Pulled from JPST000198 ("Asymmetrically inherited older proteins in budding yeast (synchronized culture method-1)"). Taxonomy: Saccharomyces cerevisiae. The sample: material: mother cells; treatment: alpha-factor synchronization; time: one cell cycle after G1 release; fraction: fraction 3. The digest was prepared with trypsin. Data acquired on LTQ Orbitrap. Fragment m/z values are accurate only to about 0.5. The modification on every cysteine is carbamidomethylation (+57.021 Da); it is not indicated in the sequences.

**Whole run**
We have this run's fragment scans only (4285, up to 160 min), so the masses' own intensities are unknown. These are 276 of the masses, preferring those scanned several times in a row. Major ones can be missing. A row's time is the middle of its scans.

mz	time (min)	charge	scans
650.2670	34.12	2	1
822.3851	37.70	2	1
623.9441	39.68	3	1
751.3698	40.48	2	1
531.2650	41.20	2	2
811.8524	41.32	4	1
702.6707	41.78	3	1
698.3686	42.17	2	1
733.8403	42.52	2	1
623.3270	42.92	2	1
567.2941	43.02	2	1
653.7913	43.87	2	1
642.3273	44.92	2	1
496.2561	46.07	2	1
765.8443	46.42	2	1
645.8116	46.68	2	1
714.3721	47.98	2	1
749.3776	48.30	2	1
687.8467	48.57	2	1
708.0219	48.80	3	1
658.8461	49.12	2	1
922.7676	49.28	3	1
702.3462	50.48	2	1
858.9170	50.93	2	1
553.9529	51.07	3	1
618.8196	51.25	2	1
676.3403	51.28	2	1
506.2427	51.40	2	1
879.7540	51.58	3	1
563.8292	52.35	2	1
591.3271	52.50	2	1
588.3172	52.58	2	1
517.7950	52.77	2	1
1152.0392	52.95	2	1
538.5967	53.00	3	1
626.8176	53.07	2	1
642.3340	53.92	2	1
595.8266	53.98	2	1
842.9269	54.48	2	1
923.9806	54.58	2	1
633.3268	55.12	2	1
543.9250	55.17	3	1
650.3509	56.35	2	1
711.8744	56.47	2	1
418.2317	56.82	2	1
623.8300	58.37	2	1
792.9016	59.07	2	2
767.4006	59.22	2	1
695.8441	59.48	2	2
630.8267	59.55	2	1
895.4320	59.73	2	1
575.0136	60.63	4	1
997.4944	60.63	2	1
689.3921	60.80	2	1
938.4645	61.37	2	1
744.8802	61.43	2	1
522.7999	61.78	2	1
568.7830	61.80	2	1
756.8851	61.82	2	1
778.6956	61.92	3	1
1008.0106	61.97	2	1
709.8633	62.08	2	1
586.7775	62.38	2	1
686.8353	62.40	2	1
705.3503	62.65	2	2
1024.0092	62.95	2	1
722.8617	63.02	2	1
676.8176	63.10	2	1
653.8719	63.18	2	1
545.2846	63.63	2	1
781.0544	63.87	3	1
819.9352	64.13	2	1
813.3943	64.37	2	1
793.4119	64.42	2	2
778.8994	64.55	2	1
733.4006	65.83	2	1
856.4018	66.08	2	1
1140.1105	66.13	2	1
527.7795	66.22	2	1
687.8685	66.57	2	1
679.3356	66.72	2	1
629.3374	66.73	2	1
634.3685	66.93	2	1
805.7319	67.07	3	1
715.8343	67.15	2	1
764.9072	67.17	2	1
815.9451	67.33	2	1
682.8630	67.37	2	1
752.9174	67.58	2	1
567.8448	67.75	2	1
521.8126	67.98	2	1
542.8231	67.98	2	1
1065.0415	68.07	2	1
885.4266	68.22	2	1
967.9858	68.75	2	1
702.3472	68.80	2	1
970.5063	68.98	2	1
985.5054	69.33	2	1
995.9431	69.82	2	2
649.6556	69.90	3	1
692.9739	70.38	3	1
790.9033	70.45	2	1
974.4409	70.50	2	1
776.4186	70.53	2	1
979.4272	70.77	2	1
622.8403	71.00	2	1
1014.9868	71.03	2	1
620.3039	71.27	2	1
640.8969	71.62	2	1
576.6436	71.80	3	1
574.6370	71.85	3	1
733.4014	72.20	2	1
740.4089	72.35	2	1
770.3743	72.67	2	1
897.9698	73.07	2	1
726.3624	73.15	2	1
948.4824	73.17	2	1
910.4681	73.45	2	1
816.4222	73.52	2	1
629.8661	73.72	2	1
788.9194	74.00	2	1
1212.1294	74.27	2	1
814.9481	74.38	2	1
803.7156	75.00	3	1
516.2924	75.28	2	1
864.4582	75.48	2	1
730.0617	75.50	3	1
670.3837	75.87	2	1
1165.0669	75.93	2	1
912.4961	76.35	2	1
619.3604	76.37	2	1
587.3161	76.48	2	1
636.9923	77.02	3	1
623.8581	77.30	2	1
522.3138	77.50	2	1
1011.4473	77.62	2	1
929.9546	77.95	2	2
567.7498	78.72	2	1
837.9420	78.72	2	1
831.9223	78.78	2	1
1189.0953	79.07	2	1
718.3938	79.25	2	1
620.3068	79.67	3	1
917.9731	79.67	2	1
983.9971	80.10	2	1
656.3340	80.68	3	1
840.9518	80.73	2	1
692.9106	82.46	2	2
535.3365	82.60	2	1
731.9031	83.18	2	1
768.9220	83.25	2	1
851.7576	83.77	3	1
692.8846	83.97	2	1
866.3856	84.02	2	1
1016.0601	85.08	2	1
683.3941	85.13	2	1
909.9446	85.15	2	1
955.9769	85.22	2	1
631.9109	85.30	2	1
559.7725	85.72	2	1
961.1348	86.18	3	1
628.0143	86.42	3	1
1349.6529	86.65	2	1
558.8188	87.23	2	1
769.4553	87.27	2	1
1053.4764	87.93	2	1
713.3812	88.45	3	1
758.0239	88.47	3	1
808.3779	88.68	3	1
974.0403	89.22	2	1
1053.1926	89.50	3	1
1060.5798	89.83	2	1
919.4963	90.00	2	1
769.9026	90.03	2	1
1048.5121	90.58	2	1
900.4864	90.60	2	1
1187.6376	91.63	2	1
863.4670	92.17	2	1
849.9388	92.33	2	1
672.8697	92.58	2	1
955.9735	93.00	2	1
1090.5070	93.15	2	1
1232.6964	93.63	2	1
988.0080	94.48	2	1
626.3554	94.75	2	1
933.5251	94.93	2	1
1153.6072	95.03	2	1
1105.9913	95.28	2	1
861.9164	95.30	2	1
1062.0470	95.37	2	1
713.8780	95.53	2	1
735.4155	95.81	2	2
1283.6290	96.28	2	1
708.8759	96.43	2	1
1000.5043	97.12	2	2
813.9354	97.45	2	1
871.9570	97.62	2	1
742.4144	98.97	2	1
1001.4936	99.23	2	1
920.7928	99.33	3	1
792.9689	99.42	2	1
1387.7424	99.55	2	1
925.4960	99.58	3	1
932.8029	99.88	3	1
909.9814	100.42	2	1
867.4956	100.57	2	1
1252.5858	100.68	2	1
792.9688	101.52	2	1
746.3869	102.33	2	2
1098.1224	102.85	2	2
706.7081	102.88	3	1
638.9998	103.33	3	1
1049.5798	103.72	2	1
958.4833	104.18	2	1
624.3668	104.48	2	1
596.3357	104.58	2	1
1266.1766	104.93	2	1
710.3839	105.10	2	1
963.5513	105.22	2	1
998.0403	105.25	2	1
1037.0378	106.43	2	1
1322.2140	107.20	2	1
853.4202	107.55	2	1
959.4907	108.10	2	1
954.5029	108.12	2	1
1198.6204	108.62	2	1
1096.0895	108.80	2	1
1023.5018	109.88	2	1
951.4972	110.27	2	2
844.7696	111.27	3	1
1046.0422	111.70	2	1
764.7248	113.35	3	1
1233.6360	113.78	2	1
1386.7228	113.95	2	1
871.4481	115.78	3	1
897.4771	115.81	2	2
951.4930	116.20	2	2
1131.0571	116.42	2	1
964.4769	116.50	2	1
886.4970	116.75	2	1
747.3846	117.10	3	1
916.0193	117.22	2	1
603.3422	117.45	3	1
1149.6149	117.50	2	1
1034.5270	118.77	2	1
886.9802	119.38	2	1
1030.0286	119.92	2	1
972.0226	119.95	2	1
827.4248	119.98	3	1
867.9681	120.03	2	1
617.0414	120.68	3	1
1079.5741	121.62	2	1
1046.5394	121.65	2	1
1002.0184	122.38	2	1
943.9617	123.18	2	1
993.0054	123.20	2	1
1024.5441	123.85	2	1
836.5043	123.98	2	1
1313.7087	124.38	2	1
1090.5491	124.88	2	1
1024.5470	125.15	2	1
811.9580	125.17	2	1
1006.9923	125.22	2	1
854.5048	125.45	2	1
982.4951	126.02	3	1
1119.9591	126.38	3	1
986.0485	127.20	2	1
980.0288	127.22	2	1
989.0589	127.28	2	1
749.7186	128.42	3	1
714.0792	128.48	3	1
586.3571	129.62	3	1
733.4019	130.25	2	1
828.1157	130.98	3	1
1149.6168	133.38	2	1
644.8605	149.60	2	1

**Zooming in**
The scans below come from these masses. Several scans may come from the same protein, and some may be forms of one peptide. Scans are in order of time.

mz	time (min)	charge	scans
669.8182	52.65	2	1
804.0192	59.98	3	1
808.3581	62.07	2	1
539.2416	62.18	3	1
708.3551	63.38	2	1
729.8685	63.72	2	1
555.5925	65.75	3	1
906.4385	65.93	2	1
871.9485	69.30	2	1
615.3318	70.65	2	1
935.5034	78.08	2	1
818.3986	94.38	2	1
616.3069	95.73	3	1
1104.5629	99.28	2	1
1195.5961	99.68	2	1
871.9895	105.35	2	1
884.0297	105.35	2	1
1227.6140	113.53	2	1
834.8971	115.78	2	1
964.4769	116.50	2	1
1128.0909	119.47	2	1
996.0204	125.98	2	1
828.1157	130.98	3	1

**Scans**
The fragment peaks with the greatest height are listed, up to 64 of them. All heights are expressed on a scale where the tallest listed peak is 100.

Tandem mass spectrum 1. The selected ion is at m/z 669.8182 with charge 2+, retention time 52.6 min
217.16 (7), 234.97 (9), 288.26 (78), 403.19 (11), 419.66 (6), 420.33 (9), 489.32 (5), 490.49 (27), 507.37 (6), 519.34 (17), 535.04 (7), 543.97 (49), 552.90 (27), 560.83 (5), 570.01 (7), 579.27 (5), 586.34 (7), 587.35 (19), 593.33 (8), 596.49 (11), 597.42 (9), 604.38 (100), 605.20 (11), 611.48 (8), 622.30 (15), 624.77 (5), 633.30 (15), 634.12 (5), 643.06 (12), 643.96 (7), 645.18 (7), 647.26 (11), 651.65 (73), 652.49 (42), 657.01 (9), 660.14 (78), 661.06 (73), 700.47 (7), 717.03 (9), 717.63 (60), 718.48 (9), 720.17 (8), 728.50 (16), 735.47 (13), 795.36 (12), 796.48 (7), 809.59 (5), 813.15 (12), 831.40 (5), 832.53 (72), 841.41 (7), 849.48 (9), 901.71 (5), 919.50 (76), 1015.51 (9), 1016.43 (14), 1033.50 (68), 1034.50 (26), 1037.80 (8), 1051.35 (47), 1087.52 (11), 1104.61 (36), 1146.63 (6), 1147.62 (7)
Ions assigned:
288.26  y2 +IR
604.38  y5 +NSD
717.63  y6 +I
832.53  y7 +D
919.50  y8 +S
1033.50  y9 +N
1104.61  y10 +A
552.90  y10++
596.49  y11++ +S
420.33  b4
507.37  b5 +S
622.30  b6 +D
735.47  b7 +I
849.48  b8 +N
1051.35  b10 +SD
586.34  y5-H2O
700.47  y6-NH3
1015.51  y9-H2O
1087.52  y10-NH3
217.16  b2-H2O
403.19  b4-NH3
489.32  b5-H2O
831.40  b8-H2O
1146.63  b11-H2O
1147.62  b11-NH3
587.35  y5-NH3 or y11-H2O++
605.20  y5 iso1
718.48  y6 iso1
Sequences that fit:
1) FSANSDINSDIR (99%)

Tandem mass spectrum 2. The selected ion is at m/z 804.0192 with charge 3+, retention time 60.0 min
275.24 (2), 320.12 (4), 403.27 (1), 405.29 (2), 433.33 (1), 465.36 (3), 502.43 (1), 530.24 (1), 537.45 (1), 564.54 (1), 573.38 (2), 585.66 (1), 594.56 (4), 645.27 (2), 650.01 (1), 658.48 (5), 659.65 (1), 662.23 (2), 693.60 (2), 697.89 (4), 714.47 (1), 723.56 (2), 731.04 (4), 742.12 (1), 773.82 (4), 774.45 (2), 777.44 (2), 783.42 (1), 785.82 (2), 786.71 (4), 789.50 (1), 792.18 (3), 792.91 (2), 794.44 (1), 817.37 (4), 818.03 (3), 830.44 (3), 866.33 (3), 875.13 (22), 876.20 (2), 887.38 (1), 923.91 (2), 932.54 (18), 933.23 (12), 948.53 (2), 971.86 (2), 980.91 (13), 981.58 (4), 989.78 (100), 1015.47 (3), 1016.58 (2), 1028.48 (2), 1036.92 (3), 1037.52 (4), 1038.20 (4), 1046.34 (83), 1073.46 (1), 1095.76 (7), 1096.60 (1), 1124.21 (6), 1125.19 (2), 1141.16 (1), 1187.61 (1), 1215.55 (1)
Ions assigned:
465.36  y5
830.44  y8 +HEV
594.56  y11++ +NGW
773.82  y14++ +TEE
817.37  y15++ +S
875.13  y16++ +D
932.54  y17++ +D
989.78  y18++ +N
1046.34  y19++ +I
1095.76  y20++ +V
320.12  b3 +YGV
405.29  a4
Sequences that fit:
1) YGVINDDSTEENGWHEVSGSSK (99%)

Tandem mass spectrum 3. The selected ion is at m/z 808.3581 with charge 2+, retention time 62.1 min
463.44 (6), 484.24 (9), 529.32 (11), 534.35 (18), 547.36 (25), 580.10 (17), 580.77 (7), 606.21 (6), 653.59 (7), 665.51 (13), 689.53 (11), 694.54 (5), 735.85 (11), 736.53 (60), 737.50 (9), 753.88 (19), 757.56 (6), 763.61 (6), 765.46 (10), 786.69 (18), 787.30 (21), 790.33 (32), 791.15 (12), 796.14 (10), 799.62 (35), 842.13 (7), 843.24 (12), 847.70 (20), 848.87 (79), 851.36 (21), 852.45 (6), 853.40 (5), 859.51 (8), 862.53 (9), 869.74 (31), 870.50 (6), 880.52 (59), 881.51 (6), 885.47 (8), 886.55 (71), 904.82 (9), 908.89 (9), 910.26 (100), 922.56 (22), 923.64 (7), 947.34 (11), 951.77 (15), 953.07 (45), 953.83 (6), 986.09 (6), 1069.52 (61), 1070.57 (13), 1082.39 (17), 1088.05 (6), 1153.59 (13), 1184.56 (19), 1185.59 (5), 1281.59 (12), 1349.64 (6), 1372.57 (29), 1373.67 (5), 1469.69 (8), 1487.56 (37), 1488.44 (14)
Ions assigned:
463.44  y4
534.35  y5 +A
665.51  y6 +M
736.53  y7 +A
851.36  y8 +D
922.56  y9 +A
1069.52  y10 +F
1184.56  y11 +D
1372.57  y13 +GM
1487.56  y14 +D
547.36  b5
694.54  b6 +F
765.46  b7 +A
880.52  b8 +D
1082.39  b10 +AM
1153.59  b11 +A
1281.59  b12 +Q
1469.69  b14 +ST
529.32  b5-H2O
862.53  b8-H2O
799.62  precursor-H2O++
737.50  y7 iso1
881.51  b8 iso1
923.64  y9 iso1
1070.57  y10 iso1
1185.59  y11 iso1
1373.67  y13 iso1
1488.44  y14 iso1
Sequences that fit:
1) KDGMDFADAMAQSTK (99%)

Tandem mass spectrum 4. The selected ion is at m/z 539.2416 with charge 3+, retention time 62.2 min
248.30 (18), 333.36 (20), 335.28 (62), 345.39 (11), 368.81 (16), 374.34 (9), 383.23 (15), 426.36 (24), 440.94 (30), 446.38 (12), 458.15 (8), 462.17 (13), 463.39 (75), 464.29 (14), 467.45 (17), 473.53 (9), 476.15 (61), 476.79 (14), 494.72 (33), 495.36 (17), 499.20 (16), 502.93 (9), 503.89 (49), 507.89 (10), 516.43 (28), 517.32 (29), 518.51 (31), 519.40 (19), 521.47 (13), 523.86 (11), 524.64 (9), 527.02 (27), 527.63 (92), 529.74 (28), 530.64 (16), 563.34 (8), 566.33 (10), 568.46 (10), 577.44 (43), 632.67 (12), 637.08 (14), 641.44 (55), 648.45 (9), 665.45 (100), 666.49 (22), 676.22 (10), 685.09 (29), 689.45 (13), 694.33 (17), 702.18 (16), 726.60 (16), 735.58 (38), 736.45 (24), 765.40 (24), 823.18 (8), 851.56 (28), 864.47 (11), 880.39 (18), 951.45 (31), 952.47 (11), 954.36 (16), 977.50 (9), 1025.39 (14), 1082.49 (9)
The same neutral mass as scan 3, at another charge and at about the same time. Recurring here: scan 3's b6, b7, b8, b10, y4, y6 and y8.
Ions assigned:
248.30  y2 +TK
335.28  y3 +S
463.39  y4 +Q
665.45  y6 +MA
333.36  y6++
368.81  y7++ +A
851.56  y8 +D
426.36  y8++
694.33  b6
765.40  b7 +A
383.23  b7++
880.39  b8 +D
440.94  b8++
951.45  b9 +A
476.15  b9++
1082.49  b10 +M
577.44  b11++ +A
641.44  b12++ +Q
685.09  b13++ +S
735.58  b14++ +T
517.32  y5-NH3
374.34  b7-H2O++
467.45  b9-H2O++
568.46  b11-H2O++
464.29  y4 iso1
666.49  y6 iso1
952.47  b9 iso1
Sequences that fit:
1) KDGMDFADAMAQSTK (99%)

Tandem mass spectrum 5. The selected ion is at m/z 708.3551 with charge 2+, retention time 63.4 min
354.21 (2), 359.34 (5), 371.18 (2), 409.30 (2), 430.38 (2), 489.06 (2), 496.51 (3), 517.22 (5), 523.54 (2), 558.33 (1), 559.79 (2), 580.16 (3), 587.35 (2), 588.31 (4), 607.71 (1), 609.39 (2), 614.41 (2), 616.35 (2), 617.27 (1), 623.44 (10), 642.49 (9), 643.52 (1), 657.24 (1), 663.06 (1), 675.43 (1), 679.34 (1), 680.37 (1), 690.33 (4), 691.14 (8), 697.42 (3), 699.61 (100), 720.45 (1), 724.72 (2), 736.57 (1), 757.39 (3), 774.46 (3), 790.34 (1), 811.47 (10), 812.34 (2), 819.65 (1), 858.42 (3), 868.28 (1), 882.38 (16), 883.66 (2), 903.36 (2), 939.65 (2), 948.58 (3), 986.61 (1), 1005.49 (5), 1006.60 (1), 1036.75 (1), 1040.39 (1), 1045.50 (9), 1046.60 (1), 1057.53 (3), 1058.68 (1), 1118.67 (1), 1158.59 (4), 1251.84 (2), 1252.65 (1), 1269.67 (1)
Ions assigned:
609.39  y5
811.47  y7 +SD
882.38  y8 +A
1045.50  y9 +Y
1158.59  y10 +L
371.18  b3 +QEL
354.21  b3-NH3
517.22  b4-NH3
587.35  b5-H2O
588.31  b5-NH3
699.61  precursor-H2O++
812.34  y7 iso1
1046.60  y9 iso1
Sequences that fit:
1) QELYASDISYVK (99%)

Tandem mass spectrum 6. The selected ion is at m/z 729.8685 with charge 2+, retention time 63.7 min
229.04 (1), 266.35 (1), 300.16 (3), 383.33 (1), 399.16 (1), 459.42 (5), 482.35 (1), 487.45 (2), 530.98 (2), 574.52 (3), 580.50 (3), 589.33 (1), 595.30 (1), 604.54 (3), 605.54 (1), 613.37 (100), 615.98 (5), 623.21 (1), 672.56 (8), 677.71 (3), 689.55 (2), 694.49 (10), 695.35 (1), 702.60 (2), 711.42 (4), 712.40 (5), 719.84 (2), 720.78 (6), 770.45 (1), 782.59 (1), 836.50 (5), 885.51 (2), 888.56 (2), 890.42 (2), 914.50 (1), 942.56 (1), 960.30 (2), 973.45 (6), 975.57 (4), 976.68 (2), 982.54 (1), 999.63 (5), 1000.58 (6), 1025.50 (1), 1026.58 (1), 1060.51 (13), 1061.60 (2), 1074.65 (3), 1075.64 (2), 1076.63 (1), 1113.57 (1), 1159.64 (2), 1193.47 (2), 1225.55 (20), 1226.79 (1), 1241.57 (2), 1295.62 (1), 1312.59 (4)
Ions assigned:
459.42  y4
574.52  y5 +D
689.55  y6 +D
836.50  y7 +F
973.45  y8 +H
487.45  y8++
1060.51  y9 +S
530.98  y9++
580.50  y10++ +V
615.98  y11++ +A
300.16  b3 +DLA
885.51  b8
1000.58  b9 +D
1312.59  b12 +LQA
1061.60  y9 iso1
Sequences that fit:
1) DLAVSHFDDLQAK (90%)

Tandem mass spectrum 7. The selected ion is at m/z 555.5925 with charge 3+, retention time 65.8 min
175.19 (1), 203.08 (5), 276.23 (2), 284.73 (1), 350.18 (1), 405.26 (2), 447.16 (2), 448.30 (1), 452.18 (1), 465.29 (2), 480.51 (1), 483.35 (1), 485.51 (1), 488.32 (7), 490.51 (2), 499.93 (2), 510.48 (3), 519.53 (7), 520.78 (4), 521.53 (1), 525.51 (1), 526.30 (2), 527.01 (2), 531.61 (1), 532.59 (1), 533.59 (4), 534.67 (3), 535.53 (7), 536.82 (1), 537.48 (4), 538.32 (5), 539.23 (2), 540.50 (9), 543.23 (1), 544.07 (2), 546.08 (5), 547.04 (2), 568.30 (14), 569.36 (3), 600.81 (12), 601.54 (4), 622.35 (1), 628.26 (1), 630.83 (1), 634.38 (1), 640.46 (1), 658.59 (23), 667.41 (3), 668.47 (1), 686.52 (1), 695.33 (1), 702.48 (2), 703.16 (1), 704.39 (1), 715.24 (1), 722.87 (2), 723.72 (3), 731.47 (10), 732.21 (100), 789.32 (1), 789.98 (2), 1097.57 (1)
Ions assigned:
519.53  y8++
600.81  y9++ +Y
658.59  y10++ +D
732.21  y11++ +F
203.08  b2 +SD
510.48  y8-H2O++
Sequences that fit:
1) SDFDYNHLVYETR[Label:13C(6)] (99%)

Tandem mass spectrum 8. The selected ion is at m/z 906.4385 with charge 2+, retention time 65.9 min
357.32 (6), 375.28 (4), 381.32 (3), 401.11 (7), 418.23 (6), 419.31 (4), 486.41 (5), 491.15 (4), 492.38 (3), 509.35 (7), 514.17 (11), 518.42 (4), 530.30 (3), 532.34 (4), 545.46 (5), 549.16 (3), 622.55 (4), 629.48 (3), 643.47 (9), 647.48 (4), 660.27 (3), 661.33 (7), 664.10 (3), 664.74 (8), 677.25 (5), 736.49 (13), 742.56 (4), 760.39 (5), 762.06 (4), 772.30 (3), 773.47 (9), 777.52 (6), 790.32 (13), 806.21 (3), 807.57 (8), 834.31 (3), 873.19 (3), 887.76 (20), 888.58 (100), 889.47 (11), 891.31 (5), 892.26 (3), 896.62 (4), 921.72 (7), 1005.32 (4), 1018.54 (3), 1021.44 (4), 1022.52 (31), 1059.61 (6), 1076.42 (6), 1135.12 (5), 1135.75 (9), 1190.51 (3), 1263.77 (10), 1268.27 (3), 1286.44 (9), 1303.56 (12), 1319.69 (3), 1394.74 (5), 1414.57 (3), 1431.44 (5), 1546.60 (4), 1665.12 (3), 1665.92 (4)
Ions assigned:
381.32  y3 +DLK[Label:13C(6)]
509.35  y4 +Q
622.55  y5 +I
736.49  y6 +N
807.57  y7 +A
921.72  y8 +N
1022.52  y9 +T
1135.75  y10 +I
1263.77  y11 +Q
1394.74  y12 +M
762.06  y13++ +Q
418.23  b3 +CEQ
549.16  b4 +M
677.25  b5 +Q
790.32  b6 +I
891.31  b7 +T
1005.32  b8 +N
1076.42  b9 +A
1190.51  b10 +N
1303.56  b11 +I
1546.60  b13 +QD
401.11  b3-NH3
532.34  b4-NH3
660.27  b5-NH3
772.30  b6-H2O
773.47  b6-NH3
1059.61  b9-NH3
1286.44  b11-NH3
1414.57  b12-NH3
892.26  b7 iso1
Sequences that fit:
1) CEQMQITNANIQDLK[Label:13C(6)] (99%)

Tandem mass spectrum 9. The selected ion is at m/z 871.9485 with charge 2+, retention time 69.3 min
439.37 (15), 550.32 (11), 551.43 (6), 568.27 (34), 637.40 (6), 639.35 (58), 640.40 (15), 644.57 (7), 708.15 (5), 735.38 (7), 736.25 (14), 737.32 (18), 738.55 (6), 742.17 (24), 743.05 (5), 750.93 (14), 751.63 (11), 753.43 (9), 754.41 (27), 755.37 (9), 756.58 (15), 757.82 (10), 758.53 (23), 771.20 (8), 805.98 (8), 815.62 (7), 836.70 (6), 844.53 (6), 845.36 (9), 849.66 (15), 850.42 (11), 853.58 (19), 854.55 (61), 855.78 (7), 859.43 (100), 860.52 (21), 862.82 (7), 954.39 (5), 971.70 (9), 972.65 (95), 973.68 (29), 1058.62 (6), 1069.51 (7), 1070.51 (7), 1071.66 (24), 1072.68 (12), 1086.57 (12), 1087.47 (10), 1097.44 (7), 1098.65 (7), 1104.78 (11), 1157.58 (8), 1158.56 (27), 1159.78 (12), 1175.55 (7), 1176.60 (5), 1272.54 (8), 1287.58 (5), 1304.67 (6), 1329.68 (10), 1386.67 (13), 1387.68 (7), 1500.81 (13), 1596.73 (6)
Ions assigned:
758.53  y6
859.43  y7 +T
972.65  y8 +I
1071.66  y9 +V
1158.56  y10 +S
1272.54  y11 +N
1329.68  y12 +G
1386.67  y13 +G
1500.81  y14 +N
750.93  y14++
815.62  y15++ +E
771.20  b8
1098.65  b11 +ITL
568.27  b6-NH3
753.43  b8-H2O
754.41  b8-NH3
755.37  b8-NH3 iso1
860.52  y7 iso1
973.68  y8 iso1
1072.68  y9 iso1
1387.68  y13 iso1
Sequences that fit:
1) IENGGNSVITLAEYEK[Label:13C(6)] (99%)

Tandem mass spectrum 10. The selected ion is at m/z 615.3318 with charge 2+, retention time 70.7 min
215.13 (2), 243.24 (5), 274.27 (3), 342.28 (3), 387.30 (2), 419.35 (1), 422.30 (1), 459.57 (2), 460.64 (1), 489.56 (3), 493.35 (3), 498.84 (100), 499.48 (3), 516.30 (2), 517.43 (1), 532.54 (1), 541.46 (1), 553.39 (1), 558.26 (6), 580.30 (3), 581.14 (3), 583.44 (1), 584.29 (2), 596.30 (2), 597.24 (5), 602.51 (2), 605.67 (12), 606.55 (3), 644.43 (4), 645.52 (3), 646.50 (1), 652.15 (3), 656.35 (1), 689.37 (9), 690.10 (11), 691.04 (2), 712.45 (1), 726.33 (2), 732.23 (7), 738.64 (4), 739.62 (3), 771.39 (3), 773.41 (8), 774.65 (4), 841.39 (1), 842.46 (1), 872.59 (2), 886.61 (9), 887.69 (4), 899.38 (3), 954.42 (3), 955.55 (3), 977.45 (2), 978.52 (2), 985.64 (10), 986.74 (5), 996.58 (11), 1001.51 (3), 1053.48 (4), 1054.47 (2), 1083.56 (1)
Ions assigned: none
Sequences that fit: no peptide assigned

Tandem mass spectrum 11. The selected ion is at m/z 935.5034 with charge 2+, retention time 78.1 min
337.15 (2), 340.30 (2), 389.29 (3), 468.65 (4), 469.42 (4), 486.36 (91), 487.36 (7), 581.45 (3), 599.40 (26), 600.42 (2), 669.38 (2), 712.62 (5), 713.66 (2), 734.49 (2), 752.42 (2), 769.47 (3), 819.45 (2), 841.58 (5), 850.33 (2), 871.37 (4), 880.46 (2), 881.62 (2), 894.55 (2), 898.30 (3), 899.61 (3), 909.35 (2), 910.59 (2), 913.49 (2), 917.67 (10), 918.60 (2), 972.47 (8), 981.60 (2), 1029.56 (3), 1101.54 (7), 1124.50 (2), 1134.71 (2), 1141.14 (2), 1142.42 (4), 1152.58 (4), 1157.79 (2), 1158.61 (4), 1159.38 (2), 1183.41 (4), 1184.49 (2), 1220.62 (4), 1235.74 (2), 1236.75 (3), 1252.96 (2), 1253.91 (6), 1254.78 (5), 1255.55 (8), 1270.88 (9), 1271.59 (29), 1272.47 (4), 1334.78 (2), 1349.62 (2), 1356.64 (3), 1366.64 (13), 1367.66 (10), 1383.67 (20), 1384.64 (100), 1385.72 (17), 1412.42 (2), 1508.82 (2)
Ions assigned:
1029.56  y9
1157.79  y10 +K
1142.42  b10
1383.67  b12 +IQ
1124.50  b10-H2O
1366.64  b12-NH3
1367.66  b12-NH3 iso1
Sequences that fit:
1) FYSSLDKTISIQKPDK (90%)

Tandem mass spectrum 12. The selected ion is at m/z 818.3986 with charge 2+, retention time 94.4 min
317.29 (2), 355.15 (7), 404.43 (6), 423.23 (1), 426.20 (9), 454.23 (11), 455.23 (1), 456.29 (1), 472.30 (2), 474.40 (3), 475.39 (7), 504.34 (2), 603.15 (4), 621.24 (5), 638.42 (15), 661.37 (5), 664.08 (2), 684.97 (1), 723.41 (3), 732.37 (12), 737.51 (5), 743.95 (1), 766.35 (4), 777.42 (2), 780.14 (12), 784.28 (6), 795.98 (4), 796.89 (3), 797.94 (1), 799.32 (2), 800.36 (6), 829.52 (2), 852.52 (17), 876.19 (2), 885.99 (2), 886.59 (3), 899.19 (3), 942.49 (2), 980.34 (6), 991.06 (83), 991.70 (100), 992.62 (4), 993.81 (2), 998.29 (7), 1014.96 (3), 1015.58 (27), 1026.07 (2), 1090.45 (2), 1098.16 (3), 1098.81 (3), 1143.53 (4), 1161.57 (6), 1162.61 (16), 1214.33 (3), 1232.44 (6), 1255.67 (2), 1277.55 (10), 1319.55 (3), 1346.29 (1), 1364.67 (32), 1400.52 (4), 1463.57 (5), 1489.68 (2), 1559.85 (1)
Ions assigned:
317.29  y3 +VAK
404.43  y4 +S
475.39  y5 +A
638.42  y6 +Y
737.51  y7 +V
852.52  y8 +D
1015.58  y9 +Y
1162.61  y10 +F
1277.55  y11 +D
1364.67  y12 +S
1463.57  y13 +V
732.37  y13++
474.40  b5
621.24  b6 +F
784.28  b7 +Y
1161.57  b10 +DVY
1232.44  b11 +A
1319.55  b12 +S
1489.68  b14 +VA
456.29  b5-H2O
603.15  b6-H2O
766.35  b7-H2O
980.34  b9-H2O
1143.53  b10-H2O
1400.52  b13-H2O
Sequences that fit:
1) TAVSDFYDVYASVAK (99%)

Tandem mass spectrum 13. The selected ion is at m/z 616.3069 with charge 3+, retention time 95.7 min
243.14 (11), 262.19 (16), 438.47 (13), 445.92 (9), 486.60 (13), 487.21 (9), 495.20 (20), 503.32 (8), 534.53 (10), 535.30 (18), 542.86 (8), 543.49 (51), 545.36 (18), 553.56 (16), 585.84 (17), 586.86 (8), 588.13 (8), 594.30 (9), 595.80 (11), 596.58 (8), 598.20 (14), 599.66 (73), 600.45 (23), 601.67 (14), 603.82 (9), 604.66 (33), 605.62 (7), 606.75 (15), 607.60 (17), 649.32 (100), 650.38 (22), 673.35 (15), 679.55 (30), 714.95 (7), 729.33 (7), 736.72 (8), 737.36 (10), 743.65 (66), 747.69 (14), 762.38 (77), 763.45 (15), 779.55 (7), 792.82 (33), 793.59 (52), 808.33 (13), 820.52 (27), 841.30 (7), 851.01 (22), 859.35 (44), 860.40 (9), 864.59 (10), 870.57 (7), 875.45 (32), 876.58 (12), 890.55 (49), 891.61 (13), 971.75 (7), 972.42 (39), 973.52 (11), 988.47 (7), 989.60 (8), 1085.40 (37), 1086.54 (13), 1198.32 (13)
Ions assigned:
262.19  y2 +DK
535.30  y4 +CI
649.32  y5 +N
762.38  y6 +L
875.45  y7 +L
438.47  y7++
988.47  y8 +I
495.20  y8++
588.13  y10++ +GE
743.65  y14++
808.33  y15++ +E
545.36  b5
673.35  b7 +GA
859.35  b9 +GE
972.42  b10 +I
487.21  b10++
1085.40  b11 +L
543.49  b11++
599.66  b12++ +L
736.72  b14++ +NC
793.59  b15++ +I
851.01  b16++ +D
841.30  b9-H2O
650.38  y5 iso1
763.45  y6 iso1
860.40  b9 iso1
876.58  y7 iso1
973.52  b10 iso1
1086.54  b11 iso1
Sequences that fit:
1) ACEALGAGEILLNCIDK (99%)

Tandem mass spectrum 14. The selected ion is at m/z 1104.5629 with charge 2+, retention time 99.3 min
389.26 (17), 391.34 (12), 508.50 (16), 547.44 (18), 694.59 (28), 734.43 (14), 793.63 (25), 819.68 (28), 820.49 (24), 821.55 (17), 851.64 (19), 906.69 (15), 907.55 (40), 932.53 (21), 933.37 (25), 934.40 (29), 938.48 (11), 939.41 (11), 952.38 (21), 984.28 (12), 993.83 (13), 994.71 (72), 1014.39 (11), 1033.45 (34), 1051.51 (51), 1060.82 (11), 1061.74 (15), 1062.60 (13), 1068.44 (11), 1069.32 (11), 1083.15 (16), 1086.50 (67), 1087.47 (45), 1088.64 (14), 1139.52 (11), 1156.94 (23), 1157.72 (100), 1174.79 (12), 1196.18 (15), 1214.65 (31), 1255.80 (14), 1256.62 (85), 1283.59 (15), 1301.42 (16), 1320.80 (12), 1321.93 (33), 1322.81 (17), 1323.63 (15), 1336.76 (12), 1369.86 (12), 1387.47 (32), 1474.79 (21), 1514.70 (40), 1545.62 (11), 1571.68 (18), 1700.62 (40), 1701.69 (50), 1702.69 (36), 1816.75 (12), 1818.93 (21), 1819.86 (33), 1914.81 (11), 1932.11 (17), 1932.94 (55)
Ions assigned:
508.50  y4
793.63  y7 +VGE
907.55  y8 +N
994.71  y9 +S
1157.72  y10 +Y
1256.62  y11 +V
1387.47  y12 +M
1474.79  y13 +S
1545.62  y14 +A
734.43  b7
952.38  b9 +SM
1051.51  b10 +V
1214.65  b11 +Y
1301.42  b12 +S
1514.70  b14 +NV
1571.68  b15 +G
1700.62  b16 +E
934.40  b9-H2O
1033.45  b10-H2O
1283.59  b12-H2O
694.59  y6 or y12++
1701.69  b16 iso1
Sequences that fit:
1) IVSAYEASMVYSNVGELIEK[Label:13C(6)] (99%)

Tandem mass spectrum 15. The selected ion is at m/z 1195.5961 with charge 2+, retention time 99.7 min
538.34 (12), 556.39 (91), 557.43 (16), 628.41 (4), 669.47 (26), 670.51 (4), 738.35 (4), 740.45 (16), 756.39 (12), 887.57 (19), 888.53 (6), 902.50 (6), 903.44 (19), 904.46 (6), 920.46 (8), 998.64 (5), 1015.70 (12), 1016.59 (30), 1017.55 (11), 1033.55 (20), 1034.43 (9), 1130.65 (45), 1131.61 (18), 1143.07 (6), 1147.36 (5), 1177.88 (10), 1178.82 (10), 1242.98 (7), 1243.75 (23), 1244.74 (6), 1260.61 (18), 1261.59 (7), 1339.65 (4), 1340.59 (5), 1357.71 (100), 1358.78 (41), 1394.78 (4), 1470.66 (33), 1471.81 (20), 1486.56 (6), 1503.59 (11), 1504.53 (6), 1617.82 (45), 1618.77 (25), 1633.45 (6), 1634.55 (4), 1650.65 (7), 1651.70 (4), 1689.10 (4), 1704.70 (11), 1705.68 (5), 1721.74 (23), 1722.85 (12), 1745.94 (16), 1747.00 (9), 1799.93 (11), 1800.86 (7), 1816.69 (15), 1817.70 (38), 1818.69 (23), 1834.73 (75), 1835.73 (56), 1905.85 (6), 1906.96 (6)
Ions assigned:
556.39  y6
669.47  y7 +L
740.45  y8 +A
887.57  y9 +F
1016.59  y10 +E
1130.65  y11 +N
1243.75  y12 +I
1357.71  y13 +N
1470.66  y14 +I
1617.82  y15 +F
1689.10  y16 +A
1745.94  y17 +G
1905.85  y18 +C
920.46  b9
1033.55  b10 +I
1147.36  b11 +N
1260.61  b12 +I
1503.59  b14 +NE
1650.65  b15 +F
1721.74  b16 +A
1834.73  b17 +L
538.34  y6-H2O
998.64  y10-H2O
1339.65  y13-H2O
1340.59  y13-NH3
628.41  b6-NH3
756.39  b8-NH3
902.50  b9-H2O
903.44  b9-NH3
1486.56  b14-NH3
1704.70  b16-NH3
1816.69  b17-H2O
557.43  y6 iso1
670.51  y7 iso1
888.53  y9 iso1
904.46  b9-NH3 iso1
1017.55  y10 iso1
1034.43  b10 iso1
1131.61  y11 iso1
1244.74  y12 iso1
1261.59  b12 iso1
1358.78  y13 iso1
1471.81  y14 iso1
1504.53  b14 iso1
1618.77  y15 iso1
1651.70  b15 iso1
1705.68  b16-NH3 iso1
1722.85  b16 iso1
1747.00  y17 iso1
1835.73  b17 iso1
1906.96  y18 iso1
Sequences that fit:
1) ALDNACGAFININEFALPAGSPK (99%)

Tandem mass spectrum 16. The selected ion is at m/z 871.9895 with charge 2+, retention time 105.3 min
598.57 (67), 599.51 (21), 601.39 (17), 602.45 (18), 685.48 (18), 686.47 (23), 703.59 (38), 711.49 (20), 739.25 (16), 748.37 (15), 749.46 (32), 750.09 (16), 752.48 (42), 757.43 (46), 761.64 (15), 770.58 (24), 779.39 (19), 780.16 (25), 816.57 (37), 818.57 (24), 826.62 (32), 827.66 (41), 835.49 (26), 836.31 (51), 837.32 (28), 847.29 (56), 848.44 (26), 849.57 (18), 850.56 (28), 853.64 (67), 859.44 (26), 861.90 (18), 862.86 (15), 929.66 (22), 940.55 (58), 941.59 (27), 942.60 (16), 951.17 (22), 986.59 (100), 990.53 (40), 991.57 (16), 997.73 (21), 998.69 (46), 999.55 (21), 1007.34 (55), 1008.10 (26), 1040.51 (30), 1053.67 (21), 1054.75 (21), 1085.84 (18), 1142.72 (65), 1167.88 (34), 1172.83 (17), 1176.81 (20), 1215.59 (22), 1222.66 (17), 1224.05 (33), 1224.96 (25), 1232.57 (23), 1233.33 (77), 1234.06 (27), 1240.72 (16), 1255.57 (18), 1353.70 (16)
Ions assigned:
602.45  y5
703.59  y6 +T
816.57  y7 +L
929.66  y8 +L
986.59  y9 +G
1085.84  y10 +V
1142.72  y11 +G
601.39  b5
757.43  b7 +GV
1240.72  b12
1222.66  b12-H2O
Sequences that fit:
1) LCDVLGVGLLTVQDIK (99%)

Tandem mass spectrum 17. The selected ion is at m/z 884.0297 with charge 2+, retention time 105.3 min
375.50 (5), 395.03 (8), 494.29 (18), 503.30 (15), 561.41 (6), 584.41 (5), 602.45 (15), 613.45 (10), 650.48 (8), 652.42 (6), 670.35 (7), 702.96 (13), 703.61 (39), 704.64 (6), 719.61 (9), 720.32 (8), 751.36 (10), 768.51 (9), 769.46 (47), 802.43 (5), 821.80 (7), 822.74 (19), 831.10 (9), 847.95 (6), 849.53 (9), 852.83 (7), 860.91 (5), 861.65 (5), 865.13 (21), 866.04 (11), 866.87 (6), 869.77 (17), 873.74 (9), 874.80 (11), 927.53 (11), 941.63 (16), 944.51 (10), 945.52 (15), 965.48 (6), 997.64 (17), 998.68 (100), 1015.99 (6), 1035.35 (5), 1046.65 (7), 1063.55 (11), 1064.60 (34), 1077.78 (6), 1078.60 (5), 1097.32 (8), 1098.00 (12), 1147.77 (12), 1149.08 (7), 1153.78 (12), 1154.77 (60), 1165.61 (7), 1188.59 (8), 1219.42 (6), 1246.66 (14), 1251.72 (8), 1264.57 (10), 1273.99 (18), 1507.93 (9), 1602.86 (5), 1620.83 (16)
Ions assigned: none
Sequences that fit: unidentified

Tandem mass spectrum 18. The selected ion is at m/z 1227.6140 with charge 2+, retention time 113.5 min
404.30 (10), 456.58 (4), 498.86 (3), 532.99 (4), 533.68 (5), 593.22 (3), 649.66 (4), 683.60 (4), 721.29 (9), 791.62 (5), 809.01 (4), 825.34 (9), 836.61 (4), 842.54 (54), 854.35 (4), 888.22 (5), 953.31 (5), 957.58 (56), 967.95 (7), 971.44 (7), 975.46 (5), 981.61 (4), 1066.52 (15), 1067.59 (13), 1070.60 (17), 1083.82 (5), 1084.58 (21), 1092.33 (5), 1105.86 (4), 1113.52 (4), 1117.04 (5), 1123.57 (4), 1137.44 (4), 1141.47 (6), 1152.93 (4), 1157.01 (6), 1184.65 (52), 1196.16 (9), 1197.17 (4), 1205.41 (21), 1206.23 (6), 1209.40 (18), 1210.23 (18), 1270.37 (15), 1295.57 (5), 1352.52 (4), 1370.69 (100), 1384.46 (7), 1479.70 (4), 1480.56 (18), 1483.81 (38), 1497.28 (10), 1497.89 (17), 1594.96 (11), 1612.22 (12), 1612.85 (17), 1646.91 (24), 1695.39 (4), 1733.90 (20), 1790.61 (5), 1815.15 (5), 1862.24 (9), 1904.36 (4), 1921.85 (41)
Ions assigned:
404.30  y4
842.54  y8
957.58  y9 +D
1070.60  y10 +I
1184.65  y11 +N
1370.69  y13 +GE
1483.81  y14 +I
1646.91  y15 +Y
1733.90  y16 +S
593.22  b5
721.29  b6 +Q
971.44  b8 +SY
1084.58  b9 +I
1141.47  b10 +G
1497.89  b13 +ENI
1612.85  b14 +D
1921.85  b17 +PLV
953.31  b8-H2O
1066.52  b9-H2O
1123.57  b10-H2O
1479.70  b13-H2O
1480.56  b13-NH3
1113.52  a10
Sequences that fit:
1) CITAFQSYIGENIDPLVELSGK (99%)

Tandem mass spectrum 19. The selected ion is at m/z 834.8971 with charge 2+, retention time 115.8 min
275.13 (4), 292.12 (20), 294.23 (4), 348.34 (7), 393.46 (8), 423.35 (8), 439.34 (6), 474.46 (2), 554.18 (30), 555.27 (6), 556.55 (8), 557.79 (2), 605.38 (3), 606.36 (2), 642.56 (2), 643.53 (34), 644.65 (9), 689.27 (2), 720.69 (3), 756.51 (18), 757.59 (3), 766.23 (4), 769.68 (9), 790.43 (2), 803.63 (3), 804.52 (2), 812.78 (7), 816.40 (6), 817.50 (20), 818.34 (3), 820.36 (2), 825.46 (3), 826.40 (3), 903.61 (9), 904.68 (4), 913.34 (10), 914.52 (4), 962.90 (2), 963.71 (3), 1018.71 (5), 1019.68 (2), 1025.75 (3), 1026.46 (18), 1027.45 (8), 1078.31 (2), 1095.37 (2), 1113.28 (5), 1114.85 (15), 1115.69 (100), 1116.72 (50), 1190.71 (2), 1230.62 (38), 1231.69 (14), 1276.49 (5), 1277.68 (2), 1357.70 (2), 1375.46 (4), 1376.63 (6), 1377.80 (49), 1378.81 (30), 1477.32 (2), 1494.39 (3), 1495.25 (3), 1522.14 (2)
Ions assigned:
294.23  y2 +LR[Label:13C(6)]
393.46  y3 +V
556.55  y4 +Y
643.53  y5 +S
756.51  y6 +I
903.61  y7 +F
1018.71  y8 +D
1115.69  y9 +P
1230.62  y10 +D
1377.80  y11 +F
769.68  y12++ +C
292.12  b2 +MC
439.34  b3 +F
554.18  b4 +D
766.23  b6 +PD
913.34  b7 +F
1026.46  b8 +I
1276.49  b10 +SY
275.13  b2-NH3
1357.70  b11-H2O
555.27  b4 iso1
644.65  y5 iso1
757.59  y6 iso1
904.68  y7 iso1
914.52  b7 iso1
1019.68  y8 iso1
1027.45  b8 iso1
1116.72  y9 iso1
1231.69  y10 iso1
1277.68  b10 iso1
1378.81  y11 iso1
Sequences that fit:
1) MCFDPDFISYVLR[Label:13C(6)] (99%)

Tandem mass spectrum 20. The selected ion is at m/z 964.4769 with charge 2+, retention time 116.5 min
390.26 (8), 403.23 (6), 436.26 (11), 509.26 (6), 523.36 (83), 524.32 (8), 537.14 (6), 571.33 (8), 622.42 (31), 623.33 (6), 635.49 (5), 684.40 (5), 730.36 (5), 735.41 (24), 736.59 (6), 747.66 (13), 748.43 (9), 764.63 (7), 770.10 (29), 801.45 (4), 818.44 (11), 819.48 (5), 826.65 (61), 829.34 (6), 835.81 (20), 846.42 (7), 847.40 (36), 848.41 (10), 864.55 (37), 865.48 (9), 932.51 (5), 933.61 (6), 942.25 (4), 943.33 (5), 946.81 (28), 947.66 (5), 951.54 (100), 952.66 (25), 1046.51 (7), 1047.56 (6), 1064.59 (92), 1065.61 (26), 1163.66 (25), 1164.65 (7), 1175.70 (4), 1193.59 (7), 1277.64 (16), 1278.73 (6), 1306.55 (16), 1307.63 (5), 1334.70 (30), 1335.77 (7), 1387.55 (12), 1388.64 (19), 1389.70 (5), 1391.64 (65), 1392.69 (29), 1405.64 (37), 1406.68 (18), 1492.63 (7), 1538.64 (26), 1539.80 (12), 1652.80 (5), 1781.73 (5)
Ions assigned:
436.26  y3 +CEK
523.36  y4 +S
622.42  y5 +V
735.41  y6 +L
951.54  y8 +SE
1064.59  y9 +I
1163.66  y10 +V
1277.64  y11 +N
1334.70  y12 +G
1391.64  y13 +G
1538.64  y14 +F
770.10  y14++
826.65  y15++ +L
390.26  b3 +FEL
537.14  b4 +F
1193.59  b11
1306.55  b12 +L
1405.64  b13 +V
1492.63  b14 +S
1652.80  b15 +C
1781.73  b16 +E
933.61  y8-H2O
1175.70  b11-H2O
1388.64  b13-NH3
509.26  a4
847.40  b8-NH3 or y7-NH3
864.55  y7 or b8
524.32  y4 iso1
736.59  y6 iso1
952.66  y8 iso1
1065.61  y9 iso1
1164.65  y10 iso1
1307.63  b12 iso1
1335.77  y12 iso1
1389.70  b13-NH3 iso1
1392.69  y13 iso1
1406.68  b13 iso1
1539.80  y14 iso1
Sequences that fit:
1) FELFGGNVISELVSCEK (99%)

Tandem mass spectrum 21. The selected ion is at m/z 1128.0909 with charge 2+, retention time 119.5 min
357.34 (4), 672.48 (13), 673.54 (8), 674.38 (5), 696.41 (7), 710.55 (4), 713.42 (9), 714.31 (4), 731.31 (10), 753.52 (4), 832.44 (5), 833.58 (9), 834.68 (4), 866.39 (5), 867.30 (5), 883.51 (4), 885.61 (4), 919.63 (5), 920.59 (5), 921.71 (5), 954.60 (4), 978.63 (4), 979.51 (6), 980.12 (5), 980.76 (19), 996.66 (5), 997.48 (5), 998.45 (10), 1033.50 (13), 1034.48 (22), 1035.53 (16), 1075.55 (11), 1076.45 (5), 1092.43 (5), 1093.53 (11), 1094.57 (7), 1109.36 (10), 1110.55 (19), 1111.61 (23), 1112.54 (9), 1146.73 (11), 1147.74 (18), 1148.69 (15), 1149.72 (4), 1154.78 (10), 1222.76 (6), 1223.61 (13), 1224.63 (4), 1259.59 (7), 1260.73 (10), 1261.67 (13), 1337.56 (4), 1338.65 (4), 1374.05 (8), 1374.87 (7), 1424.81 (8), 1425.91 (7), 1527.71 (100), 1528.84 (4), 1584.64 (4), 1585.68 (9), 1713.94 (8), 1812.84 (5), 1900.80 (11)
Ions assigned:
357.34  y3 +PLK
672.48  y6 +PMS
832.44  y7 +C
919.63  y8 +S
1033.50  y9 +N
1146.73  y10 +L
1259.59  y11 +I
883.51  b8
996.66  b9 +L
1222.76  b11 +IL
753.52  b7-NH3
866.39  b8-NH3
978.63  b9-H2O
979.51  b9-NH3
Sequences that fit:
1) LNDIENALLILNSCPMSPLK (90%)

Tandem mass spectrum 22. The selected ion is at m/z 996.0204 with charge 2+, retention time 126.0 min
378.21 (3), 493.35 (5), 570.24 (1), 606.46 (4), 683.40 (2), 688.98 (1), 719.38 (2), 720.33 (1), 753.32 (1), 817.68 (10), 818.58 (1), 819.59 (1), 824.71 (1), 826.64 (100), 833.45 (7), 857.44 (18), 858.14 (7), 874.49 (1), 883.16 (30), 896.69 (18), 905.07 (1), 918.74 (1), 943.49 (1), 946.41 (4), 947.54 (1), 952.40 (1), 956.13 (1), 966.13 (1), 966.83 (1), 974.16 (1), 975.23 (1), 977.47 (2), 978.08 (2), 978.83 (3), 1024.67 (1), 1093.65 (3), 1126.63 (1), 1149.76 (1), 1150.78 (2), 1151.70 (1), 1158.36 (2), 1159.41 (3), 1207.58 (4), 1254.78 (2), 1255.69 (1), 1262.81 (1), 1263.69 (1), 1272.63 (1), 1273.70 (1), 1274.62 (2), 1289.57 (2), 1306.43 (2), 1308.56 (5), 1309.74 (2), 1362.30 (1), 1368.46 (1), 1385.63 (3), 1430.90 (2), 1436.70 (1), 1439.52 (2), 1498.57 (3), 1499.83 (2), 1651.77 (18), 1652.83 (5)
Ions assigned:
378.21  y3 +CAK
493.35  y4 +D
606.46  y5 +L
833.45  y7 +NI
946.41  y8 +L
1093.65  y9 +F
1207.58  y10 +N
1308.56  y11 +T
1651.77  y14 +PDM
826.64  y14++
883.16  y15++ +I
1158.36  b10
1385.63  b12 +NI
1498.57  b13 +L
817.68  y14-H2O++
1254.78  b11-H2O
947.54  y8 iso1
1309.74  y11 iso1
1652.83  y14 iso1
Sequences that fit:
1) IIIPDMTNFLNILDCAK (99%)

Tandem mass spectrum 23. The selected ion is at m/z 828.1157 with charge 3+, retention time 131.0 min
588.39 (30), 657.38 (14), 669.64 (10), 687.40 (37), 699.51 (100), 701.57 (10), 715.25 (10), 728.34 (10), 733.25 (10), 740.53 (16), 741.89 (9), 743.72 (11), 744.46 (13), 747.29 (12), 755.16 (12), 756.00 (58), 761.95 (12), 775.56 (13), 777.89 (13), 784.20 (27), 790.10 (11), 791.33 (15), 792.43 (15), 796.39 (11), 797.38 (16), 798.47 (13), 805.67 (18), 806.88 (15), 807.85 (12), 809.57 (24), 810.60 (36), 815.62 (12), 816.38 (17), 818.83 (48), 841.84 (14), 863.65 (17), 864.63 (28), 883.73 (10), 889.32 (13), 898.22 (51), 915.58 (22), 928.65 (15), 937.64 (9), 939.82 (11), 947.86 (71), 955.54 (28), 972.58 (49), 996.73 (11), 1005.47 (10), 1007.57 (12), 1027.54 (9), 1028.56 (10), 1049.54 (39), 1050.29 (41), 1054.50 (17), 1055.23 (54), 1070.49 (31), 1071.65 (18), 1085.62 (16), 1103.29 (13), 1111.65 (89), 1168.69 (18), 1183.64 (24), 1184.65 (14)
Ions assigned:
588.39  y5
687.40  y6 +V
915.58  y8 +DI
972.58  y9 +G
1085.62  y10 +I
777.89  y15++
928.65  b9
699.51  b14++
756.00  b15++ +I
947.86  b19++
1055.23  b21++ +DV
1111.65  b22++ +L
1168.69  b23++ +N
1005.47  b20++ or y20++
Sequences that fit:
1) ILSCAGNVINVANAIGDIVDVLNK (90%)

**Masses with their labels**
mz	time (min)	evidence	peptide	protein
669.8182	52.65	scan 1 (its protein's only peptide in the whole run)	FSANSDINSDIR	SUM1 (rests on one peptide)
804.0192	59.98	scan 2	YGVINDDSTEENGWHEVSGSSK	UBP3
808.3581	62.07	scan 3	KDGMDFADAMAQSTK	SRV2
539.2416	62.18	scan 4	KDGMDFADAMAQSTK	SRV2
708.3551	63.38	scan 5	QELYASDISYVK	IKI3
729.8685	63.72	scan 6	DLAVSHFDDLQAK	TRM3
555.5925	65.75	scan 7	SDFDYNHLVYETR[Label:13C(6)]	IKI3
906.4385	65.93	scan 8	CEQMQITNANIQDLK[Label:13C(6)]	NUP159
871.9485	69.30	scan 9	IENGGNSVITLAEYEK[Label:13C(6)]	SRP68
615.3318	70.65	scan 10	unlabelled	-
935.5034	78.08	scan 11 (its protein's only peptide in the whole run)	FYSSLDKTISIQKPDK	SPO71 (rests on one peptide)
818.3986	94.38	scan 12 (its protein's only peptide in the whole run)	TAVSDFYDVYASVAK	SEN1 (rests on one peptide)
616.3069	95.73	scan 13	ACEALGAGEILLNCIDK	HIS7
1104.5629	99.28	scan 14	IVSAYEASMVYSNVGELIEK[Label:13C(6)]	RRP4
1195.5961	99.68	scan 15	ALDNACGAFININEFALPAGSPK	CDC53
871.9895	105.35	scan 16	LCDVLGVGLLTVQDIK	TRM3
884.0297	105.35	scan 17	unlabelled	-
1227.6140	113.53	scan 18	CITAFQSYIGENIDPLVELSGK	SRV2
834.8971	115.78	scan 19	MCFDPDFISYVLR[Label:13C(6)]	UBP3
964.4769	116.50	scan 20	FELFGGNVISELVSCEK	AHA1
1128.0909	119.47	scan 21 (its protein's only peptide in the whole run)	LNDIENALLILNSCPMSPLK	BUD7 (rests on one peptide)
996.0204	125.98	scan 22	IIIPDMTNFLNILDCAK	TSR1
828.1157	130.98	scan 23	ILSCAGNVINVANAIGDIVDVLNK	HEK2

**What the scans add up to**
- Scans 2 and 19: 2 peptides of Ubiquitin carboxyl-terminal hydrolase 3 (UBP3, Q01477). These scans cover residues 432-444 and 656-677 of its 912 residues.
- Scans 3, 4 and 18: 2 peptides of Adenylyl cyclase-associated protein (SRV2, P17555). These scans cover residues 77-98 and 244-258 of its 526 residues.
- Scans 5 and 7: 2 peptides of Elongator complex protein 1 (IKI3, Q06706). These scans cover residues 391-402 and 581-593 of its 1349 residues.
- Scans 6 and 16: 2 peptides of tRNA (guanosine(18)-2'-O)-methyltransferase (TRM3, Q07527). These scans cover residues 562-574 and 1305-1320 of its 1436 residues.